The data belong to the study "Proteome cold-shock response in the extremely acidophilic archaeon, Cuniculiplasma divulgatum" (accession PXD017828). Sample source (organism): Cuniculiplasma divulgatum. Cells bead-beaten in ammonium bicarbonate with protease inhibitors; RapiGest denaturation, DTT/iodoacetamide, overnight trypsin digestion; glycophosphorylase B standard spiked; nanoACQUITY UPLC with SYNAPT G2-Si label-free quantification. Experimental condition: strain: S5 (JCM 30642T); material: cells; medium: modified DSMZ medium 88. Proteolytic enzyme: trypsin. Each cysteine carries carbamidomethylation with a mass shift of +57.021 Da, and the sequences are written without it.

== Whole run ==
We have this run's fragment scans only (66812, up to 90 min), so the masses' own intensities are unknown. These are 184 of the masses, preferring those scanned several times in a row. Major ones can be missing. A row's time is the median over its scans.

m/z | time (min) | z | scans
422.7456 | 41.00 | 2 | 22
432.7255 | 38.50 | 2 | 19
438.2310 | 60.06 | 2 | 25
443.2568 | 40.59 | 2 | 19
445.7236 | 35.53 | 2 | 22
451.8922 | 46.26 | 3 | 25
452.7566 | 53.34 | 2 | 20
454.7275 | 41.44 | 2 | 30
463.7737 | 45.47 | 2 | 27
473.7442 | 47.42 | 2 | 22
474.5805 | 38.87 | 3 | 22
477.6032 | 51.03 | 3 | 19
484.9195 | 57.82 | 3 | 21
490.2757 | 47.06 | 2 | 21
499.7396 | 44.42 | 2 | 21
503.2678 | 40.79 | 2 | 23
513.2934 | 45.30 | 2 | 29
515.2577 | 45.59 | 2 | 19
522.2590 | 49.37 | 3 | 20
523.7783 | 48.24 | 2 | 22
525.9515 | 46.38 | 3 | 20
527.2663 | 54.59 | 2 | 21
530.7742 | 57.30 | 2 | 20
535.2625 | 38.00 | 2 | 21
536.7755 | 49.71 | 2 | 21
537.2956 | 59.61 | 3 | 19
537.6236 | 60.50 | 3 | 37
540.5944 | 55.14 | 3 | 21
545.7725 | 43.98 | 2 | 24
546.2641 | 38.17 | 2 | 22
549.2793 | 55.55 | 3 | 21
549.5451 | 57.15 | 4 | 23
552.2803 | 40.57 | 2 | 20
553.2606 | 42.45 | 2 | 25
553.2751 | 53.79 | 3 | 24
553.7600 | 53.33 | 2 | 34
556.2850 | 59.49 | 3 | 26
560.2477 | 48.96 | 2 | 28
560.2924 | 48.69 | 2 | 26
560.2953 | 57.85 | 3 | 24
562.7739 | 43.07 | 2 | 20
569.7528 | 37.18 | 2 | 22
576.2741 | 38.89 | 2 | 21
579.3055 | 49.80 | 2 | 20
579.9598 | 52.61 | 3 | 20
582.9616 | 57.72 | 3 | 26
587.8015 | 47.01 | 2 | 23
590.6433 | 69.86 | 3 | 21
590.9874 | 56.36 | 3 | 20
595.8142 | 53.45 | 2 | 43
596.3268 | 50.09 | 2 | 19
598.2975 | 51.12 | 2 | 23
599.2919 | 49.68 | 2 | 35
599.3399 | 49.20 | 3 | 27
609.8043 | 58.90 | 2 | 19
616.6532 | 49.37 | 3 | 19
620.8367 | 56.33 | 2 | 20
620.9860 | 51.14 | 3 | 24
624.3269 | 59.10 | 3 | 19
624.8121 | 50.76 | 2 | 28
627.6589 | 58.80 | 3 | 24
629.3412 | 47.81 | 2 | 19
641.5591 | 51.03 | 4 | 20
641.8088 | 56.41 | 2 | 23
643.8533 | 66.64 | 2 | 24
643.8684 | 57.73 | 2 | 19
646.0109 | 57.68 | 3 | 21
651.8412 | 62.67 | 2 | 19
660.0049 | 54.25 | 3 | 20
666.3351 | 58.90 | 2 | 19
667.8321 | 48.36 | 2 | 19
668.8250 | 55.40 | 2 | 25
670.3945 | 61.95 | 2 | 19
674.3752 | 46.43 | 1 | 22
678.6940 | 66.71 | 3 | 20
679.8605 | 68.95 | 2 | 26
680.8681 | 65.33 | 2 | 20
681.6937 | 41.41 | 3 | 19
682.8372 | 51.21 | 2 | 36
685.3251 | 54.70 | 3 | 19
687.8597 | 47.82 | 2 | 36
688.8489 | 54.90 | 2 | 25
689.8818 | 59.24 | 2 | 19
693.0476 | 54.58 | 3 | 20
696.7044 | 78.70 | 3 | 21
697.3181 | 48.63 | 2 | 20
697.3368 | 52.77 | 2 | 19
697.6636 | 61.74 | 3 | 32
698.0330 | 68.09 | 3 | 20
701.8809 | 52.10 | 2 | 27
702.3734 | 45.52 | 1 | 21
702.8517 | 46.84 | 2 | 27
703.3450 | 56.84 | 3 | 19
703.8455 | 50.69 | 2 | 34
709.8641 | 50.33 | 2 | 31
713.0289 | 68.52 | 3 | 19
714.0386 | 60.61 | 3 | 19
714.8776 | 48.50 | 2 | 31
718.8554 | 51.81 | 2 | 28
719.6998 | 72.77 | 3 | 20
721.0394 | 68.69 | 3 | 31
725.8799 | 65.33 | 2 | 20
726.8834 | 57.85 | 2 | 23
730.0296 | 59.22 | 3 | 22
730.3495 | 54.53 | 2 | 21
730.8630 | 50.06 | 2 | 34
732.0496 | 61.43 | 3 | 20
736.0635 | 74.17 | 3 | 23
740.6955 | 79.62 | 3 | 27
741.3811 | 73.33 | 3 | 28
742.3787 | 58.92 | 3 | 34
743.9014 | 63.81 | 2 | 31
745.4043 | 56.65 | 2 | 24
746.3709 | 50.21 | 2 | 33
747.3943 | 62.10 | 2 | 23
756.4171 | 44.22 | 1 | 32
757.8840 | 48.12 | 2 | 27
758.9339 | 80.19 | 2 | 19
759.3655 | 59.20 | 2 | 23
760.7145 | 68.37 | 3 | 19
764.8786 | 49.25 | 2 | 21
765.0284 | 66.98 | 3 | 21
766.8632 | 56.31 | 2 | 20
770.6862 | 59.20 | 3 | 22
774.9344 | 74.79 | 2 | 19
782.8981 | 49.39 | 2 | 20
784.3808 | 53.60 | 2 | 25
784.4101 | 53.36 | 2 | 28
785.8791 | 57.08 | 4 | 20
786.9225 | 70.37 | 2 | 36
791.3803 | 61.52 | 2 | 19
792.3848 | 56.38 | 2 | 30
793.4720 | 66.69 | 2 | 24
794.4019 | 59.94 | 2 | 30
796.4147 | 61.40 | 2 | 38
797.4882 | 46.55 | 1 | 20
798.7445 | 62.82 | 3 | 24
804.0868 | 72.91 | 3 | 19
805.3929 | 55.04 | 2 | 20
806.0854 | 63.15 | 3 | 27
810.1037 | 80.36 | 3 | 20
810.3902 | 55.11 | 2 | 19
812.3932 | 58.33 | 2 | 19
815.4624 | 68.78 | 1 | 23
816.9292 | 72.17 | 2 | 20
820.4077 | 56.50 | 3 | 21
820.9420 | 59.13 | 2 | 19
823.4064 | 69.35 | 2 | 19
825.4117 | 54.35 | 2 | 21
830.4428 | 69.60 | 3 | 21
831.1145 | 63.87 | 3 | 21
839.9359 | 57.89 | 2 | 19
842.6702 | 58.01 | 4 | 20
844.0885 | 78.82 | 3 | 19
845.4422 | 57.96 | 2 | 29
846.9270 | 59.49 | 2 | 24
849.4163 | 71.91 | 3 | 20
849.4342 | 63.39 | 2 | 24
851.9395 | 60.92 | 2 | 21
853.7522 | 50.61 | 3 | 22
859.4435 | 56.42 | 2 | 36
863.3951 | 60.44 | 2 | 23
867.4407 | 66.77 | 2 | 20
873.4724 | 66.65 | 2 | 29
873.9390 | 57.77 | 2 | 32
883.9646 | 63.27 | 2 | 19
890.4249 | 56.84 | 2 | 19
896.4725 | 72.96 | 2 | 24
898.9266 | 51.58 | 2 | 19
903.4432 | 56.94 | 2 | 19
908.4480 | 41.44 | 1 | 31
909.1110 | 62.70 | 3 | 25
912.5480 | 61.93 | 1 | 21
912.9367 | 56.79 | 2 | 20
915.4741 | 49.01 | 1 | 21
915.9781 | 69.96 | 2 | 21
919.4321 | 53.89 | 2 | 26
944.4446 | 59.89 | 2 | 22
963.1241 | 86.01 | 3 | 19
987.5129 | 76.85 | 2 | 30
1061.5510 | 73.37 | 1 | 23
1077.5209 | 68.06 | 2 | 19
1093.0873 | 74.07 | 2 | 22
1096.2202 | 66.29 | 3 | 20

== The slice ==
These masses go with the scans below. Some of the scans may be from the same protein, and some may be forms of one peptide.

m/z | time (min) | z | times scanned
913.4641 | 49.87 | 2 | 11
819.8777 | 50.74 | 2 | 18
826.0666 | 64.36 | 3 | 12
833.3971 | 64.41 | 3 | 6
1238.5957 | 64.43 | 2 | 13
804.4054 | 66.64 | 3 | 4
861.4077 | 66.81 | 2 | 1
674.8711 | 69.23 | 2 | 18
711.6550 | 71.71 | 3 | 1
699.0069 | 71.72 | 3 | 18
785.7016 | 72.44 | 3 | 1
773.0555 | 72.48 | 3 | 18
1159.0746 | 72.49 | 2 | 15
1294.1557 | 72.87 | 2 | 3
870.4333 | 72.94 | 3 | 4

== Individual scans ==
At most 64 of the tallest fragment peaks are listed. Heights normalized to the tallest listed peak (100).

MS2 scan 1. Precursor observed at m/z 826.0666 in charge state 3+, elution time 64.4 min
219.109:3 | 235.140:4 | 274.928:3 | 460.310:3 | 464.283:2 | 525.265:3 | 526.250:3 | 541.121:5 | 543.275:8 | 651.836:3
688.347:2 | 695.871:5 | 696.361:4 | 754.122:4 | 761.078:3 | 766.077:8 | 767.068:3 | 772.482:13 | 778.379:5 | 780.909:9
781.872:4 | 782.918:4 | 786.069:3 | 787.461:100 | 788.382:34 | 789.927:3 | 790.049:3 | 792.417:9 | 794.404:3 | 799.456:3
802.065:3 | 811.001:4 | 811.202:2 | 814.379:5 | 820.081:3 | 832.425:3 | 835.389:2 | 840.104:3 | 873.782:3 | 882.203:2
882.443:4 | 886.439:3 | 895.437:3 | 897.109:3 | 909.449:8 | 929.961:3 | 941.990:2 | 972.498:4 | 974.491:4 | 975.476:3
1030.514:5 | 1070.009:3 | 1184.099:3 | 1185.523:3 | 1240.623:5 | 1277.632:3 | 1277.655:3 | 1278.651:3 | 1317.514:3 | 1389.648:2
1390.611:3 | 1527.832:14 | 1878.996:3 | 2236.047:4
Interpreted peaks: y10 = 1185.52, b9 = 974.49, a2 = 235.14
Call: YVVIDNGNVIGFTDTYQEATEK (low, 60%)
From: DUF5678 domain-containing protein (CSP5_1220, A0A1N5V4T3), if the peptide is right

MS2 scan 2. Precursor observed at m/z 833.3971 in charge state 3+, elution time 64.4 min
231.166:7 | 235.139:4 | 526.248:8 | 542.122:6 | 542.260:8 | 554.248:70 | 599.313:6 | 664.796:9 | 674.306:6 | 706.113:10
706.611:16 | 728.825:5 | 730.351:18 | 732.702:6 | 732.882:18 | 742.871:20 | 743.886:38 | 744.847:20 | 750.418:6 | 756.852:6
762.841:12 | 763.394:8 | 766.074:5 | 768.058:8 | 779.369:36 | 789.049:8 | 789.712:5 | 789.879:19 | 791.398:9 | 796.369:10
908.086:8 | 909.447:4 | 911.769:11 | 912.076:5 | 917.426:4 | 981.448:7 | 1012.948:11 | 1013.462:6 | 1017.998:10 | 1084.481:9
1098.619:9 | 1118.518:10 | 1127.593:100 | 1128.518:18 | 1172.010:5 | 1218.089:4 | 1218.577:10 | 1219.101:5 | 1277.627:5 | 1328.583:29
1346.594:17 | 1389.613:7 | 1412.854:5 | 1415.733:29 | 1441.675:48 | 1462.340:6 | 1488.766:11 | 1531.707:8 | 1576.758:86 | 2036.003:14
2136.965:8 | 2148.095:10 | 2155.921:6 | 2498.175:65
Interpreted peaks: y9 = 1084.48, y12 +GFT = 1389.61, y19 = 2136.97, y20++ +V = 1118.52, p = 2498.18
Call: YVVIDNGNVIGFTDTYQEATEK plus a sodium ion in place of a proton (+21.982 Da), site not determined (low, 40%)
From: DUF5678 domain-containing protein (CSP5_1220, A0A1N5V4T3), if the peptide is right

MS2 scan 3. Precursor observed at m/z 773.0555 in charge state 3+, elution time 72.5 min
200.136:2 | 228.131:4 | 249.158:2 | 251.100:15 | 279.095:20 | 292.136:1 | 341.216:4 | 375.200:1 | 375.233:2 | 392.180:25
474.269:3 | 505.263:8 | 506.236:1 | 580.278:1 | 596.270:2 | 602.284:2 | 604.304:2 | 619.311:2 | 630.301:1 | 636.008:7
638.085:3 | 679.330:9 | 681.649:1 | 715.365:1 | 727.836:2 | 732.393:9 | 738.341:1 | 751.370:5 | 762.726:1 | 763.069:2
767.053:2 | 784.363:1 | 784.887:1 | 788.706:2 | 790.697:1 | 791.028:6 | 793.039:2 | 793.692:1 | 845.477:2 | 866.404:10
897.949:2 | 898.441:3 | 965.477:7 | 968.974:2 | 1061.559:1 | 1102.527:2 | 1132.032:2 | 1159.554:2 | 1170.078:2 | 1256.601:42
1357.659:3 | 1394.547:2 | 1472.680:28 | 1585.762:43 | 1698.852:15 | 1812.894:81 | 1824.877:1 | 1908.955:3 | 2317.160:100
Interpreted peaks: y3 +VTR = 375.23, y6 +GGD = 604.30, y7 +F = 751.37, y8 +D = 866.40, y9 +V = 965.48, y10 +H = 1102.53, y11 +G = 1159.55, y11++ = 580.28, y12 +P = 1256.60, y13 +T = 1357.66, y13++ = 679.33, y14 +D = 1472.68, y15 +I = 1585.76, y16 +L = 1698.85, y17 +N = 1812.89, b2 +DY = 279.10, b3 +L = 392.18, b4 +I = 505.26, b5 +N = 619.31, b6 +L = 732.39, b7 +I = 845.48, b9 +DT = 1061.56, y14-H2O++ = 727.84, y17-H2O++ = 897.95, y17-NH3++ = 898.44, y18-NH3 = 1908.96, b5-NH3 = 602.28, b6-NH3 = 715.37, a2 = 251.10, p-H2O+++ = 767.05, p = 2317.16, internal LIN = 341.22, internal PGHVD = 506.24
Call: DYLINLIDTPGHVDFGGDVTR (high, 99%)
From: Elongation factor 2 (fusA, A0A1N5VJN9)

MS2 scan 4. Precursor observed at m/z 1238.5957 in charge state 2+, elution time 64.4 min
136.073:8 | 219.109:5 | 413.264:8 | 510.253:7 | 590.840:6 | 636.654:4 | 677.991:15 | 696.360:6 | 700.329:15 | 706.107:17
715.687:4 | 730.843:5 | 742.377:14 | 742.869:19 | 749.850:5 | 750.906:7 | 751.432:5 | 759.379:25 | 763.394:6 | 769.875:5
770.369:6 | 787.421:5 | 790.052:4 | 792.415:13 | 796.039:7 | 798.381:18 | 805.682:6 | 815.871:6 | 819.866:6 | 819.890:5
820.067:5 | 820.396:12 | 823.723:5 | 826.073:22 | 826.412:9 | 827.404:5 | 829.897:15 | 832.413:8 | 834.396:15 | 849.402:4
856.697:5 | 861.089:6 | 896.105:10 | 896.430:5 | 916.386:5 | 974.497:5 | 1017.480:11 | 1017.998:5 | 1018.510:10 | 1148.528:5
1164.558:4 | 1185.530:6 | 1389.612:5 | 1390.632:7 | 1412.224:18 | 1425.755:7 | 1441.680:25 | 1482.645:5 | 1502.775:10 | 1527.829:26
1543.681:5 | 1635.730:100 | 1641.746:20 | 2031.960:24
Interpreted peaks: y10 = 1185.53, y12 +GF = 1389.61, b9 = 974.50, y15-H2O++ = 849.40, Y immonium = 136.07
Call: YVVIDNGNVIGFTDTYQEATEK (low, 60%)
From: DUF5678 domain-containing protein (CSP5_1220, A0A1N5V4T3), if the peptide is right

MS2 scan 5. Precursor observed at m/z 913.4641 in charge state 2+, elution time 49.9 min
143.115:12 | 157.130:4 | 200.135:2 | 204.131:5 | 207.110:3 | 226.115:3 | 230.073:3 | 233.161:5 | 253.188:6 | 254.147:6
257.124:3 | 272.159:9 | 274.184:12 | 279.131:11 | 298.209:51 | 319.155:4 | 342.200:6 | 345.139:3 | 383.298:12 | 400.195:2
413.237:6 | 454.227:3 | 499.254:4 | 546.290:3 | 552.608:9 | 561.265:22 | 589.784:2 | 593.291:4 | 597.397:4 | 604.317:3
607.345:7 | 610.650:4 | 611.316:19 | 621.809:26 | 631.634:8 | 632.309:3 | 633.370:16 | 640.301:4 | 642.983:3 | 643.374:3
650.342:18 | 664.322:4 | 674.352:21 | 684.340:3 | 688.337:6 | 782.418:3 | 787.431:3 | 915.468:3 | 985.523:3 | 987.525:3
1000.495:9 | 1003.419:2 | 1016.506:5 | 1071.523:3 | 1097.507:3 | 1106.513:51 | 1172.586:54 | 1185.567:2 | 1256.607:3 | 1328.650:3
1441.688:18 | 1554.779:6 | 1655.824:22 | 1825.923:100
Interpreted peaks: y2 +GK = 204.13, y3 +D = 319.16, y5 +QV = 546.29, y7 +VH = 782.42, y9 +SM = 1000.50, y10 +A = 1071.52, y11 +N = 1185.57, y11++ = 593.29, y12 +A = 1256.61, y13++ +A = 664.32, y14 +N = 1441.69, y15 +I = 1554.78, y16 +T = 1655.82, b3 +GIT = 272.16, b3-H2O = 254.15, b13-NH3++ = 632.31, p = 1825.92
Call: GITINAANASMVHQVDGK (high, 99%)
From: Elongation factor 2 (fusA, A0A1N5VJN9)

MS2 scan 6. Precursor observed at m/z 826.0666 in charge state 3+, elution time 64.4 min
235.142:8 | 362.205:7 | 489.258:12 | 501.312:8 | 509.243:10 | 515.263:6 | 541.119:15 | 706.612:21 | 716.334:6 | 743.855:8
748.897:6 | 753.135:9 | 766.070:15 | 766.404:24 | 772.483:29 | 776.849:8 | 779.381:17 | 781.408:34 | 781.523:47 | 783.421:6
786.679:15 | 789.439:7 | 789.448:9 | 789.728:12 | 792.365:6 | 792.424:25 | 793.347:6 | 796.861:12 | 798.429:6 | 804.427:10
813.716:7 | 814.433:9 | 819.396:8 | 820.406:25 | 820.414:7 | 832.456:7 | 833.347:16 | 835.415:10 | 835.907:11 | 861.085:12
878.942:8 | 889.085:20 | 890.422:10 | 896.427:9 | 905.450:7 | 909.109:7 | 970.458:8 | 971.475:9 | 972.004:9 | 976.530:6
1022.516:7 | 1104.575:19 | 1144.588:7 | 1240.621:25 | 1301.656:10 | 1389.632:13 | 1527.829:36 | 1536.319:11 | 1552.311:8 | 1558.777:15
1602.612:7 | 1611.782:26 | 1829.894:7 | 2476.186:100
Interpreted peaks: y12 = 1389.63, b3 +YVV = 362.21, b11 = 1144.59, a2 = 235.14, p-NH3+++ = 820.41, p = 2476.19
Call: YVVIDNGNVIGFTDTYQEATEK (low, 60%)
From: DUF5678 domain-containing protein (CSP5_1220, A0A1N5V4T3), if the peptide is right

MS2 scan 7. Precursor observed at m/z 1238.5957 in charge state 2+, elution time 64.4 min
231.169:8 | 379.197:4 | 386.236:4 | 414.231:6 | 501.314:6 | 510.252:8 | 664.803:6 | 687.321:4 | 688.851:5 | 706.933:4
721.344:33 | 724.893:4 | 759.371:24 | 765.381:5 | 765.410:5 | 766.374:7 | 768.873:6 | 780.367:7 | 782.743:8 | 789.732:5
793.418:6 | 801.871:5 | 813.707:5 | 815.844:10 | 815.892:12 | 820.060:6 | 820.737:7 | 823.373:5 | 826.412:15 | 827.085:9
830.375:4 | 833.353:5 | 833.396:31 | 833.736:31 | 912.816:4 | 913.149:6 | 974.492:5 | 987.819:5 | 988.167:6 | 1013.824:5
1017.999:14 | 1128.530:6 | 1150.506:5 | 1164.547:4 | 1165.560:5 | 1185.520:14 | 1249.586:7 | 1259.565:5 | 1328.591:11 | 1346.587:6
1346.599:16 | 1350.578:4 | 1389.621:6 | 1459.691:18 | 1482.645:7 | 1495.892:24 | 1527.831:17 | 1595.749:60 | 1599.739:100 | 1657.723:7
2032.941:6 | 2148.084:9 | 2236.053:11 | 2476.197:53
Interpreted peaks: y10 = 1185.52, y12 +GF = 1389.62, b9 = 974.49, b6-NH3 = 687.32, p = 2476.20
Call: YVVIDNGNVIGFTDTYQEATEK (low, 60%)
From: DUF5678 domain-containing protein (CSP5_1220, A0A1N5V4T3), if the peptide is right

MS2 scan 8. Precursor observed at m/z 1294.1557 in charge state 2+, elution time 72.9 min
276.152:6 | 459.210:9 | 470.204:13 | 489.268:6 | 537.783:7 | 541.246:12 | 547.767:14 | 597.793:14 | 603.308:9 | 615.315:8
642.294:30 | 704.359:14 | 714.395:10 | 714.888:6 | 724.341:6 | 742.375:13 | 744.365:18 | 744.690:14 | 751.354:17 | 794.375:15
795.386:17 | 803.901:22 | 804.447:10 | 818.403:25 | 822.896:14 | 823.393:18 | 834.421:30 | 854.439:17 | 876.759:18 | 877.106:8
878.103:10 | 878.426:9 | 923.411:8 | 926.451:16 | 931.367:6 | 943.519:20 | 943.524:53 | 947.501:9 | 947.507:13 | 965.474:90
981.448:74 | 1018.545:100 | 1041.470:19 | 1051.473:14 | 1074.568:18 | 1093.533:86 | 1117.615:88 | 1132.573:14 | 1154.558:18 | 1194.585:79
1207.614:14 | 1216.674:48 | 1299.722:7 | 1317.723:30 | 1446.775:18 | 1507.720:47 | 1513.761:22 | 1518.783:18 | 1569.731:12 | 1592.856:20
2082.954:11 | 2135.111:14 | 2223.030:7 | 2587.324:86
Interpreted peaks: y8 = 943.52, y9 +M = 1074.57, b15 = 1513.76, b20-NH3 = 2082.95, p = 2587.32
Call: AVDGCIIVVDSVEGVMPQTETVIR (low, 60%)
From: Elongation factor 2 (fusA, A0A1N5VJN9), if the peptide is right

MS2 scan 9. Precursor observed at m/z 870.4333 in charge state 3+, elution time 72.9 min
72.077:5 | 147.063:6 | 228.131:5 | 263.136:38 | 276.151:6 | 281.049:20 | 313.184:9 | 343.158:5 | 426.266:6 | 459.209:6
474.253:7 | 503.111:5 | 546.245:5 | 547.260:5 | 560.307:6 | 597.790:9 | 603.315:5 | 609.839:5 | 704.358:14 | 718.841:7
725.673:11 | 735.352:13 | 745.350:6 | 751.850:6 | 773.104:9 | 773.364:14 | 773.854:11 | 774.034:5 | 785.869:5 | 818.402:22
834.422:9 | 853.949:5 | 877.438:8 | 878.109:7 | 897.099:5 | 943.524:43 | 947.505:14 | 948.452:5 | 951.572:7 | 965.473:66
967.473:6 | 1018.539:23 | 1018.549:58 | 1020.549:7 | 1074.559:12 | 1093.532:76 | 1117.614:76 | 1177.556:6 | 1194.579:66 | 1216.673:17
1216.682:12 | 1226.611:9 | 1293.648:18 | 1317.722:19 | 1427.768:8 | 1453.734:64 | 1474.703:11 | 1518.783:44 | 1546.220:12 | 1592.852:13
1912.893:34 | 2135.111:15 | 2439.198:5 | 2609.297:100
Interpreted peaks: y8 = 943.52, y9 +M = 1074.56, y22 = 2439.20, b4 = 343.16, p = 2609.30
Call: AVDGCIIVVDSVEGVMPQTETVIR with a sodium ion in place of a proton (+21.982 Da) (unlocalised) (low, 40%)
From: Elongation factor 2 (fusA, A0A1N5VJN9), if the peptide is right

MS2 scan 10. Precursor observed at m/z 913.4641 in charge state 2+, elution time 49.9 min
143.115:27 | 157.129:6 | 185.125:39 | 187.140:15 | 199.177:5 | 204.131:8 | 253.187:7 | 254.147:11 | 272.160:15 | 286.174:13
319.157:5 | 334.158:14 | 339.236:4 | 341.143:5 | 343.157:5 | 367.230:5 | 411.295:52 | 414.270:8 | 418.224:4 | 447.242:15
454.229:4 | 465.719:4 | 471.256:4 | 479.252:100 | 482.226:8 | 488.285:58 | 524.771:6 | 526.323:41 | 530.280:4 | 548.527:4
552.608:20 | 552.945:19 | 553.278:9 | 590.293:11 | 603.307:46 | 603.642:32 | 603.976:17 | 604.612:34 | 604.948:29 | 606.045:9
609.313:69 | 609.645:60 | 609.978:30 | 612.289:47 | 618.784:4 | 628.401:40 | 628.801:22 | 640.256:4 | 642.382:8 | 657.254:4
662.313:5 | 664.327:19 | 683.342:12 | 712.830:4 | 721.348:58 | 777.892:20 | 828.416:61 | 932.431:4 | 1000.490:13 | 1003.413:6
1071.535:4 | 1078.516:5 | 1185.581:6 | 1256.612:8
Same precursor as scan 5 and at about the same time. Recurring here: scan 5's b3, y2, y3, y9, y10, y11, y12 and y13++.
Interpreted peaks: y2 +GK = 204.13, y3 +D = 319.16, y4 +V = 418.22, y6 +HQ = 683.34, y9 +SMV = 1000.49, y10 +A = 1071.54, y11 +N = 1185.58, y12 +A = 1256.61, y12++ = 628.80, y13++ +A = 664.33, y14++ +N = 721.35, y15++ +I = 777.89, y16++ +T = 828.42, b3 +GIT = 272.16, y14-NH3++ = 712.83, b3-H2O = 254.15, b4-H2O = 367.23
Call: GITINAANASMVHQVDGK (high, 99%)
From: Elongation factor 2 (fusA, A0A1N5VJN9)

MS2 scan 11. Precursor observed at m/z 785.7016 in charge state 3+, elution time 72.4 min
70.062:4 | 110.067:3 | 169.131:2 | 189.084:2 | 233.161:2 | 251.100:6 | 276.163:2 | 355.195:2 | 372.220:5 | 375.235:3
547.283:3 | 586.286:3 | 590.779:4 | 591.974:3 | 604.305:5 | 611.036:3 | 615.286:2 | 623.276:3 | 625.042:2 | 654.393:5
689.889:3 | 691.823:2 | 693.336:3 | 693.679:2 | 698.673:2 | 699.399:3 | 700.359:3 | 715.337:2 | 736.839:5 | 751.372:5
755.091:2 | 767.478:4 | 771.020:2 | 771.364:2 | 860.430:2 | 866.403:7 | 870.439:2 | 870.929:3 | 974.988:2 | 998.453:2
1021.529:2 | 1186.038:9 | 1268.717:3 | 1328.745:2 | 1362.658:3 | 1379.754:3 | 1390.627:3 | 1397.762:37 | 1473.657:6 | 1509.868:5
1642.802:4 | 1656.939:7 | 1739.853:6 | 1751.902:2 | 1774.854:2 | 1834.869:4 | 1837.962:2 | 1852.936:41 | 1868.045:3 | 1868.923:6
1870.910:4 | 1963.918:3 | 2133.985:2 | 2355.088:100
Interpreted peaks: y2 +TR = 276.16, y3 +V = 375.24, y5 +GD = 547.28, y6 +G = 604.31, y7 +F = 751.37, y8 +D = 866.40, y14++ = 736.84, b8 = 998.45, b12 = 1390.63, y6-H2O = 586.29, p = 2355.09
Call: DYLINLIDTPGHVDFGGDVTR and a calcium ion in place of two protons (+37.947 Da), position not fixed by the fragments (low, 40%)
From: Elongation factor 2 (fusA, A0A1N5VJN9), if the peptide is right

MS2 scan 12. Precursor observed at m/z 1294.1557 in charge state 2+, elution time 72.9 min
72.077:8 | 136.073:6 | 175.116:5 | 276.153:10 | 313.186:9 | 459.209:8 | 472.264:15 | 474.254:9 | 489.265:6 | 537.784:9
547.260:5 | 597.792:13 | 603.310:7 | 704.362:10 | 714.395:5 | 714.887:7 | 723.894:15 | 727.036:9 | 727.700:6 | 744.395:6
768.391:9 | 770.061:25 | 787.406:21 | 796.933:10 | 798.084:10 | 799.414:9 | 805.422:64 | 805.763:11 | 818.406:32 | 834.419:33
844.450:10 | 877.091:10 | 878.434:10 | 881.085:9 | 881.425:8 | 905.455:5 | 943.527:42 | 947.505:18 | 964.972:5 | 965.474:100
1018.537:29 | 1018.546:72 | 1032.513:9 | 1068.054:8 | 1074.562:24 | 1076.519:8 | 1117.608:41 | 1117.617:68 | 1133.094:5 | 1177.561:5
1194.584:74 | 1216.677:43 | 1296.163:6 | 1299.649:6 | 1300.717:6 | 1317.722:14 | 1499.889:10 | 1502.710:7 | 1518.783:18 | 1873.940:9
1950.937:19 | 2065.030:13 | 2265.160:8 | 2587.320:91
Interpreted peaks: y1 +R = 175.12, y8 = 943.53, y9 +M = 1074.56, p = 2587.32
Call: AVDGCIIVVDSVEGVMPQTETVIR (low, 60%)
From: Elongation factor 2 (fusA, A0A1N5VJN9), if the peptide is right

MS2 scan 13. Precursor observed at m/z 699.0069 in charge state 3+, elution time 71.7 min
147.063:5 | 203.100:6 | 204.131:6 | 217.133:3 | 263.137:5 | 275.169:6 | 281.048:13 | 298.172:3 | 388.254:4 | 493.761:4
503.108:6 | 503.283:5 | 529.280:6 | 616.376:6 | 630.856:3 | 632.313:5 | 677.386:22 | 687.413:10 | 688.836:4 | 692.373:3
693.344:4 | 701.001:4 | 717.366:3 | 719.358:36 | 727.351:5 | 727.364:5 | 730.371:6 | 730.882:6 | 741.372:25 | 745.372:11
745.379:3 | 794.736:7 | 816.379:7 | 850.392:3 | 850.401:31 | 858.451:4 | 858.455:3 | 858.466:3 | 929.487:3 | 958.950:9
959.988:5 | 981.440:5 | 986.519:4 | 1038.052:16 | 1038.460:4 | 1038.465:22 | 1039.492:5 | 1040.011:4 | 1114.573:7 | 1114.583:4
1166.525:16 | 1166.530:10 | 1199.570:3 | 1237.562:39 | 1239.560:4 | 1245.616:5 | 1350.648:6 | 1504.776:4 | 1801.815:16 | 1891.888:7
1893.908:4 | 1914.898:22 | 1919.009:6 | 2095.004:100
Interpreted peaks: y2 +GK = 204.13, y3 +A = 275.17, y4 +L = 388.25, y5 +D = 503.28, y6 +E = 632.31, y7 +S = 719.36, y8 +M = 850.40, y9 +M = 981.44, y10 +G = 1038.46, y12 +GA = 1166.53, y13 +A = 1237.56, y14 +I = 1350.65, b2 +TT = 203.10, b7 = 745.37, b8 +I = 858.46, b9 +A = 929.49, b10 +G = 986.52, b12 +AG = 1114.57, b13 +M = 1245.62, b19 = 1891.89, b3-H2O = 298.17, b7-H2O = 727.36, p-NH3+++ = 693.34, p = 2095.00
Call: TTLSDNLIAGAGMMSEDLAGK (high, 99%)
From: Elongation factor 2 (fusA, A0A1N5VJN9)

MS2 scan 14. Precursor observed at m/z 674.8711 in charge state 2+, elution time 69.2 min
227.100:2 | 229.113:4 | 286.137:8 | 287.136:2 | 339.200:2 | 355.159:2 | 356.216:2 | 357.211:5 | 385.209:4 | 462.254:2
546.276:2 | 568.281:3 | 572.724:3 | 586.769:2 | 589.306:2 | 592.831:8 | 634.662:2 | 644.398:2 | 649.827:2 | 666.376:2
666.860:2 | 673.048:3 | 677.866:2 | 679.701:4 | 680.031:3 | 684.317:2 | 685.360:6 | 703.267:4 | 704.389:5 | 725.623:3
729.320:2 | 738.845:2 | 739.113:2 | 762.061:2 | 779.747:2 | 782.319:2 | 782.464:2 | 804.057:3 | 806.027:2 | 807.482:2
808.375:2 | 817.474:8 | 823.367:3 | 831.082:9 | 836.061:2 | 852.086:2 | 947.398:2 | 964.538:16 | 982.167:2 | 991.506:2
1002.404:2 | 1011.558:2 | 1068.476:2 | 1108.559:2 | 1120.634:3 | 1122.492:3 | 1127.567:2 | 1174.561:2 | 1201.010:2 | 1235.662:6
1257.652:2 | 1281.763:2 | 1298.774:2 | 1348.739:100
Interpreted peaks: y4 = 462.25, y6 +EL = 704.39, y7 +I = 817.47, y8 +F = 964.54, y10 +GV = 1120.63, y11 +D = 1235.66, b3 +IDG = 286.14, b4 +V = 385.21, p = 1348.74
Call: IDGVFIELVTDK (high, 99%)
From: DUF5678 domain-containing protein (CSP5_1220, A0A1N5V4T3)

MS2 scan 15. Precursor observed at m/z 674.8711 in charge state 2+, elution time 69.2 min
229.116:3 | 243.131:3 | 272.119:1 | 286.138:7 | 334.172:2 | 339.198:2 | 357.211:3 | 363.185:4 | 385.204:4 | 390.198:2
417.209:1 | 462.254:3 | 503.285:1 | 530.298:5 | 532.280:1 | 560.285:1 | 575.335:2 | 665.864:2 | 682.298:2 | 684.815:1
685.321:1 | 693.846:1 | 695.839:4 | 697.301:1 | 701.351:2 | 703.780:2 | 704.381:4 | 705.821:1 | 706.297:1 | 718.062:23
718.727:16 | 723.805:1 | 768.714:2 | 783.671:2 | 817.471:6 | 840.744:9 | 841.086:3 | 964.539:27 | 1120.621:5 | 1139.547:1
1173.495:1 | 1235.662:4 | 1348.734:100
The same precursor as scan 14 and at about the same time. The peaks in common include that scan's b3, b4, y4, y6, y7, y8, y10 and y11.
Interpreted peaks: y3 +TDK = 363.19, y4 +V = 462.25, y5 +L = 575.34, y6 +E = 704.38, y7 +I = 817.47, y8 +F = 964.54, y10 +GV = 1120.62, y11 +D = 1235.66, b2 +ID = 229.12, b3 +G = 286.14, b4 +V = 385.20, b5 +F = 532.28, a4 = 357.21, p-H2O++ = 665.86, p = 1348.73, internal FIE = 390.20, internal FIEL = 503.29
Call: IDGVFIELVTDK (high, 99%)
From: DUF5678 domain-containing protein (CSP5_1220, A0A1N5V4T3)

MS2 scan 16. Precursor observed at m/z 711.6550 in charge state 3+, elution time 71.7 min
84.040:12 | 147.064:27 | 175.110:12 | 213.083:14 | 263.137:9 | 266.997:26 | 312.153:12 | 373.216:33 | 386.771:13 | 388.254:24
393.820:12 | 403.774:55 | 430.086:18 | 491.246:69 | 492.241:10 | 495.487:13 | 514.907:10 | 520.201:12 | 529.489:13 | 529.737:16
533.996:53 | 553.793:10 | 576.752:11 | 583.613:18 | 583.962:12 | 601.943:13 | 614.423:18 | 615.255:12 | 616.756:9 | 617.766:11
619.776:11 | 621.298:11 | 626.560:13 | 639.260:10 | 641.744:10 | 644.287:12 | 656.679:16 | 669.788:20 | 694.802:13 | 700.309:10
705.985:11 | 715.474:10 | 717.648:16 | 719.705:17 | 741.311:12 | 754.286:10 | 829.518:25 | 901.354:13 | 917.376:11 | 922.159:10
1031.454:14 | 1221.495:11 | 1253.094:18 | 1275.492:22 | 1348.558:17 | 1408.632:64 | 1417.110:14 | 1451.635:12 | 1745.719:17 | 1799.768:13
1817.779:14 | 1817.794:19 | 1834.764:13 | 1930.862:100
Interpreted peaks: -
Call: no confident match

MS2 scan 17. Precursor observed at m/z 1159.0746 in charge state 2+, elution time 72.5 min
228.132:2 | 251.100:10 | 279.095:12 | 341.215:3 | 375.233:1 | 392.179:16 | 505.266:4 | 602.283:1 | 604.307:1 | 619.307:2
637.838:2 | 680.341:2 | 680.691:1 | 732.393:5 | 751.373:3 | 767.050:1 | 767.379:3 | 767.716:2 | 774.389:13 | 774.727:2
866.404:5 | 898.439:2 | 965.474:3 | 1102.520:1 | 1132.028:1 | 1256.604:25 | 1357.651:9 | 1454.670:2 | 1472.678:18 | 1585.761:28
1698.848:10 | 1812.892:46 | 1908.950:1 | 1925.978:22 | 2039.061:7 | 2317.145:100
Same neutral mass as scan 3, in a different charge state and at about the same time. The peaks in common include that scan's y9, y10, y12, y13, y14, y15, y16 and y17.
Interpreted peaks: y3 +VTR = 375.23, y6 +GGD = 604.31, y7 +F = 751.37, y8 +D = 866.40, y9 +V = 965.47, y10 +H = 1102.52, y12 +PG = 1256.60, y13 +T = 1357.65, y14 +D = 1472.68, y15 +I = 1585.76, y16 +L = 1698.85, y17 +N = 1812.89, y18 +I = 1925.98, y19 +L = 2039.06, b2 +DY = 279.10, b3 +L = 392.18, b4 +I = 505.27, b5 +N = 619.31, b6 +L = 732.39, y14-H2O = 1454.67, y17-NH3++ = 898.44, y18-NH3 = 1908.95, b5-NH3 = 602.28, a2 = 251.10, p = 2317.15
Call: DYLINLIDTPGHVDFGGDVTR (high, 99%)
From: Elongation factor 2 (fusA, A0A1N5VJN9)

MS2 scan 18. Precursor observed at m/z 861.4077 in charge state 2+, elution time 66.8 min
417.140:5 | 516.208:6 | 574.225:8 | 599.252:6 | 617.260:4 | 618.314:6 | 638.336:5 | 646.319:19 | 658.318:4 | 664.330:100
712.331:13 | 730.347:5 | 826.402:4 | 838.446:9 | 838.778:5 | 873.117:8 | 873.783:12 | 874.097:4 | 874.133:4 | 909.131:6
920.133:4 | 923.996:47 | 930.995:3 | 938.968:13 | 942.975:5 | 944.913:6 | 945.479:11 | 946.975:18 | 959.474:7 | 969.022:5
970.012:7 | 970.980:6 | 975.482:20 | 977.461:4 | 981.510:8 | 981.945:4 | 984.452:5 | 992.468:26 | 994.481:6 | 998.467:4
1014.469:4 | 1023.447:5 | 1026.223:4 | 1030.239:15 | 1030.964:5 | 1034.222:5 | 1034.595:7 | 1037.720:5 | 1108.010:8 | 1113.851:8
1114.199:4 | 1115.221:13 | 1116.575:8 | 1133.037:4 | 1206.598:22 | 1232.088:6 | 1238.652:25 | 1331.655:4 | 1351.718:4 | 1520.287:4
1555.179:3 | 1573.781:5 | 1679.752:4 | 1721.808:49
Interpreted peaks: y9 = 992.47, y11 +TL = 1206.60, b3 +(+42.01)-MEN = 417.14, b4 +V = 516.21, b5 +T = 617.26, b6 +L = 730.35, b5-H2O = 599.25, b6-H2O = 712.33, p = 1721.81
Call: (+42.01)-MENVTLPDDAVNSFK (fairly high, 90%)
From: DUF5678 domain-containing protein (CSP5_1220, A0A1N5V4T3)

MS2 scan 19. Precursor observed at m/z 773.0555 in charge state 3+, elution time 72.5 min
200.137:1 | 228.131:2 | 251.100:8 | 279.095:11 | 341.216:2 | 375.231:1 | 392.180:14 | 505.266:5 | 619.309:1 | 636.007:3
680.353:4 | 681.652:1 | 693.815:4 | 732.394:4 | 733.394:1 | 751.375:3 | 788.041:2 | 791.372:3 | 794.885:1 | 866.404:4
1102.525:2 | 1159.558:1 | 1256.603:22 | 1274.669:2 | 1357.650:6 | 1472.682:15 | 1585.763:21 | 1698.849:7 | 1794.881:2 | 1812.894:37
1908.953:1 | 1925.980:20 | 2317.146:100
The same precursor as scan 3 and at about the same time. Recurring here: scan 3's y10, y11, y12, y13, y14, y15, y16 and y17.
Interpreted peaks: y3 +VTR = 375.23, y7 = 751.38, y8 +D = 866.40, y10 +HV = 1102.53, y11 +G = 1159.56, y12 +P = 1256.60, y13 +T = 1357.65, y14 +D = 1472.68, y15 +I = 1585.76, y16 +L = 1698.85, y17 +N = 1812.89, y18 +I = 1925.98, y19+++ +L = 680.35, b2 +DY = 279.10, b3 +L = 392.18, b4 +I = 505.27, b5 +N = 619.31, b6 +L = 732.39, y17-H2O = 1794.88, y18-NH3 = 1908.95, a2 = 251.10, p = 2317.15, internal LIN = 341.22, b6 isotope = 733.39
Call: DYLINLIDTPGHVDFGGDVTR (high, 99%)
From: Elongation factor 2 (fusA, A0A1N5VJN9)

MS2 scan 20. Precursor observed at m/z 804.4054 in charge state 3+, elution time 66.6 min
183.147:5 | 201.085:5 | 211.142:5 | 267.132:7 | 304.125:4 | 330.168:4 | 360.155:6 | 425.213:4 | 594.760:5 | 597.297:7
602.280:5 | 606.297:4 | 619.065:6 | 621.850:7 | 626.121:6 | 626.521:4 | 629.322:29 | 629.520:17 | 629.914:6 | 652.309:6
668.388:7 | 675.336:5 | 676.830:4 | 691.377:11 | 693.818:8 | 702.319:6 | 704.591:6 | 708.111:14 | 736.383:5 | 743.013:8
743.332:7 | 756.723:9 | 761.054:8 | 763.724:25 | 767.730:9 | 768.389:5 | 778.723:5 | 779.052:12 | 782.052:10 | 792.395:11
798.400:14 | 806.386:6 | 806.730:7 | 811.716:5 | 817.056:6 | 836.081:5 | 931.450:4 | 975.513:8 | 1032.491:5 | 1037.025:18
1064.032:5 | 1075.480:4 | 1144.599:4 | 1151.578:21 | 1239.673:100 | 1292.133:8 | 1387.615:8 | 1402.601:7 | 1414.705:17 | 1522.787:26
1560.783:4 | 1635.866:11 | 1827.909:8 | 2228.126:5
Interpreted peaks: -
Call: none found

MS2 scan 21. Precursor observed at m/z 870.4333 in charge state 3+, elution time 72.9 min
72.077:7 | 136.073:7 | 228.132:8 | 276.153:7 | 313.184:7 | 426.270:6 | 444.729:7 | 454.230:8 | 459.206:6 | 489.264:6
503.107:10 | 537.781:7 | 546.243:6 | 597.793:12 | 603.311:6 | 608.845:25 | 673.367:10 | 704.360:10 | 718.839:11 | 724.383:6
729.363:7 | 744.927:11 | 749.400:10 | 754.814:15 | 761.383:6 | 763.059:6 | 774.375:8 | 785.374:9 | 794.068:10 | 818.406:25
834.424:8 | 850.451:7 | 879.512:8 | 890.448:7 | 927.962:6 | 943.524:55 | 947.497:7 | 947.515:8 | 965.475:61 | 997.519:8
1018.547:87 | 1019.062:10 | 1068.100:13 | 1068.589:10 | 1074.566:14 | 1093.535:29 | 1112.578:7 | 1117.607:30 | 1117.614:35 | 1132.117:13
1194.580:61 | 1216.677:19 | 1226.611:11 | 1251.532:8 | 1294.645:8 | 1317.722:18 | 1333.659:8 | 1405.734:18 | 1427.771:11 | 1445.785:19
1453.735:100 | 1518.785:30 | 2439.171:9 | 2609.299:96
Interpreted peaks: y8 = 943.52, y9 +M = 1074.57, y9++ = 537.78, y18++ = 997.52, b7 = 729.36, p = 2609.30
Call: AVDGCIIVVDSVEGVMPQTETVIR plus a sodium ion in place of a proton (+21.982 Da), site not determined (low, 40%)
From: Elongation factor 2 (fusA, A0A1N5VJN9), if the peptide is right

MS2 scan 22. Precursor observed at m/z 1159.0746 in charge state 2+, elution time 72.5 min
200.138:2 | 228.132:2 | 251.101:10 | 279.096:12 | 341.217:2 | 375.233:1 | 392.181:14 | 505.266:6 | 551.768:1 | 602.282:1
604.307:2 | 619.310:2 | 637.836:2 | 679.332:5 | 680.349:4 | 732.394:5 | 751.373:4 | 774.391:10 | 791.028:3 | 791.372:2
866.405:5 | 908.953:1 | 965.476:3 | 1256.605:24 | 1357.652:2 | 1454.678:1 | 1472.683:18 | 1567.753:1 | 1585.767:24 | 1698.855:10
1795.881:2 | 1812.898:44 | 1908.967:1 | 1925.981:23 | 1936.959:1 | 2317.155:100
The same precursor as scan 17 and at about the same time. Shared peaks include that scan's y9, y12, y13, y14, y15, y16, y17 and y18.
Interpreted peaks: y3 +VTR = 375.23, y6 +GGD = 604.31, y7 +F = 751.37, y8 +D = 866.41, y9 +V = 965.48, y10++ +H = 551.77, y12 +PG = 1256.61, y13 +T = 1357.65, y13++ = 679.33, y14 +D = 1472.68, y15 +I = 1585.77, y16 +L = 1698.86, y17 +N = 1812.90, y18 +I = 1925.98, b2 +DY = 279.10, b3 +L = 392.18, b4 +I = 505.27, b5 +N = 619.31, b6 +L = 732.39, y14-H2O = 1454.68, y15-H2O = 1567.75, y17-NH3 = 1795.88, y18-NH3 = 1908.97, b5-NH3 = 602.28, a2 = 251.10, p = 2317.16, internal LIN = 341.22
Call: DYLINLIDTPGHVDFGGDVTR (high, 99%)
From: Elongation factor 2 (fusA, A0A1N5VJN9)

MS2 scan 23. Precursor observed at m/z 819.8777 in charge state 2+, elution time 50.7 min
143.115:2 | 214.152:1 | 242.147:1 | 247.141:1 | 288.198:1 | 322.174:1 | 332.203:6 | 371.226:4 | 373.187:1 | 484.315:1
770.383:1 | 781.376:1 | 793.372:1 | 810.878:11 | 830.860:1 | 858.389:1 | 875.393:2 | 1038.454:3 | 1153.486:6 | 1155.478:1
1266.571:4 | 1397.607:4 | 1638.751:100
Interpreted peaks: y7 = 875.39, y8 +Y = 1038.45, y9 +D = 1153.49, y10 +L = 1266.57, y11 +M = 1397.61, b2 +QL = 242.15, b3 +M = 373.19, a2 = 214.15, p-H2O++ = 810.88, p = 1638.75
Call: QLMLDYDEQEQAR (fairly high, 90%)
From: Elongation factor 2 (fusA, A0A1N5VJN9)

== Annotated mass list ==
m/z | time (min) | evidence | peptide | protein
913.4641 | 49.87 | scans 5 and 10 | GITINAANASMVHQVDGK | fusA
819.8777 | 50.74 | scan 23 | QLMLDYDEQEQAR | fusA
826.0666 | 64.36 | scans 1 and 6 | YVVIDNGNVIGFTDTYQEATEK (uncertain) | DUF5678 domain-containing protein (A0A1N5V4T3), if the peptide is right
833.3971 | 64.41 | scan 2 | YVVIDNGNVIGFTDTYQEATEK with a sodium ion in place of a proton (+21.982 Da) (unlocalised) (only a guess) | DUF5678 domain-containing protein (A0A1N5V4T3), if the peptide is right
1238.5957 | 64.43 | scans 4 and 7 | YVVIDNGNVIGFTDTYQEATEK (uncertain) | DUF5678 domain-containing protein (A0A1N5V4T3), if the peptide is right
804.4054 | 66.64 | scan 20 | unknown | -
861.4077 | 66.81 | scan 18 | (+42.01)-MENVTLPDDAVNSFK | DUF5678 domain-containing protein (A0A1N5V4T3)
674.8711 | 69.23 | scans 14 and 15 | IDGVFIELVTDK | DUF5678 domain-containing protein (A0A1N5V4T3)
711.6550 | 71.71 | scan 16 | unknown | -
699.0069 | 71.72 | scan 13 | TTLSDNLIAGAGMMSEDLAGK | fusA
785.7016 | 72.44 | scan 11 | DYLINLIDTPGHVDFGGDVTR plus a calcium ion in place of two protons (+37.947 Da), site not determined (only a guess) | fusA, if the peptide is right
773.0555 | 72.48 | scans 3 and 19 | DYLINLIDTPGHVDFGGDVTR | fusA
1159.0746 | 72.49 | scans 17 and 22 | DYLINLIDTPGHVDFGGDVTR | fusA
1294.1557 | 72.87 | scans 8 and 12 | AVDGCIIVVDSVEGVMPQTETVIR (uncertain) | fusA, if the peptide is right
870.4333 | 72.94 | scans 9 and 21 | AVDGCIIVVDSVEGVMPQTETVIR + a sodium ion in place of a proton (+21.982 Da) (site open) (only a guess) | fusA, if the peptide is right

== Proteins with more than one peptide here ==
- Scans 3, 5, 10, 13, 17, 19, 22 and 23: 4 peptides of Elongation factor 2 (fusA, A0A1N5VJN9). These scans cover residues 35-107 of its 733 residues. Scans 8, 9, 11, 12 and 21 may belong here too.
- Scans 14, 15 and 18: 2 peptides of DUF5678 domain-containing protein (CSP5_1220, A0A1N5V4T3). These scans cover residues 1-15 and 63-74 of its 80 residues. Scans 1, 2, 4, 6 and 7 may belong here too.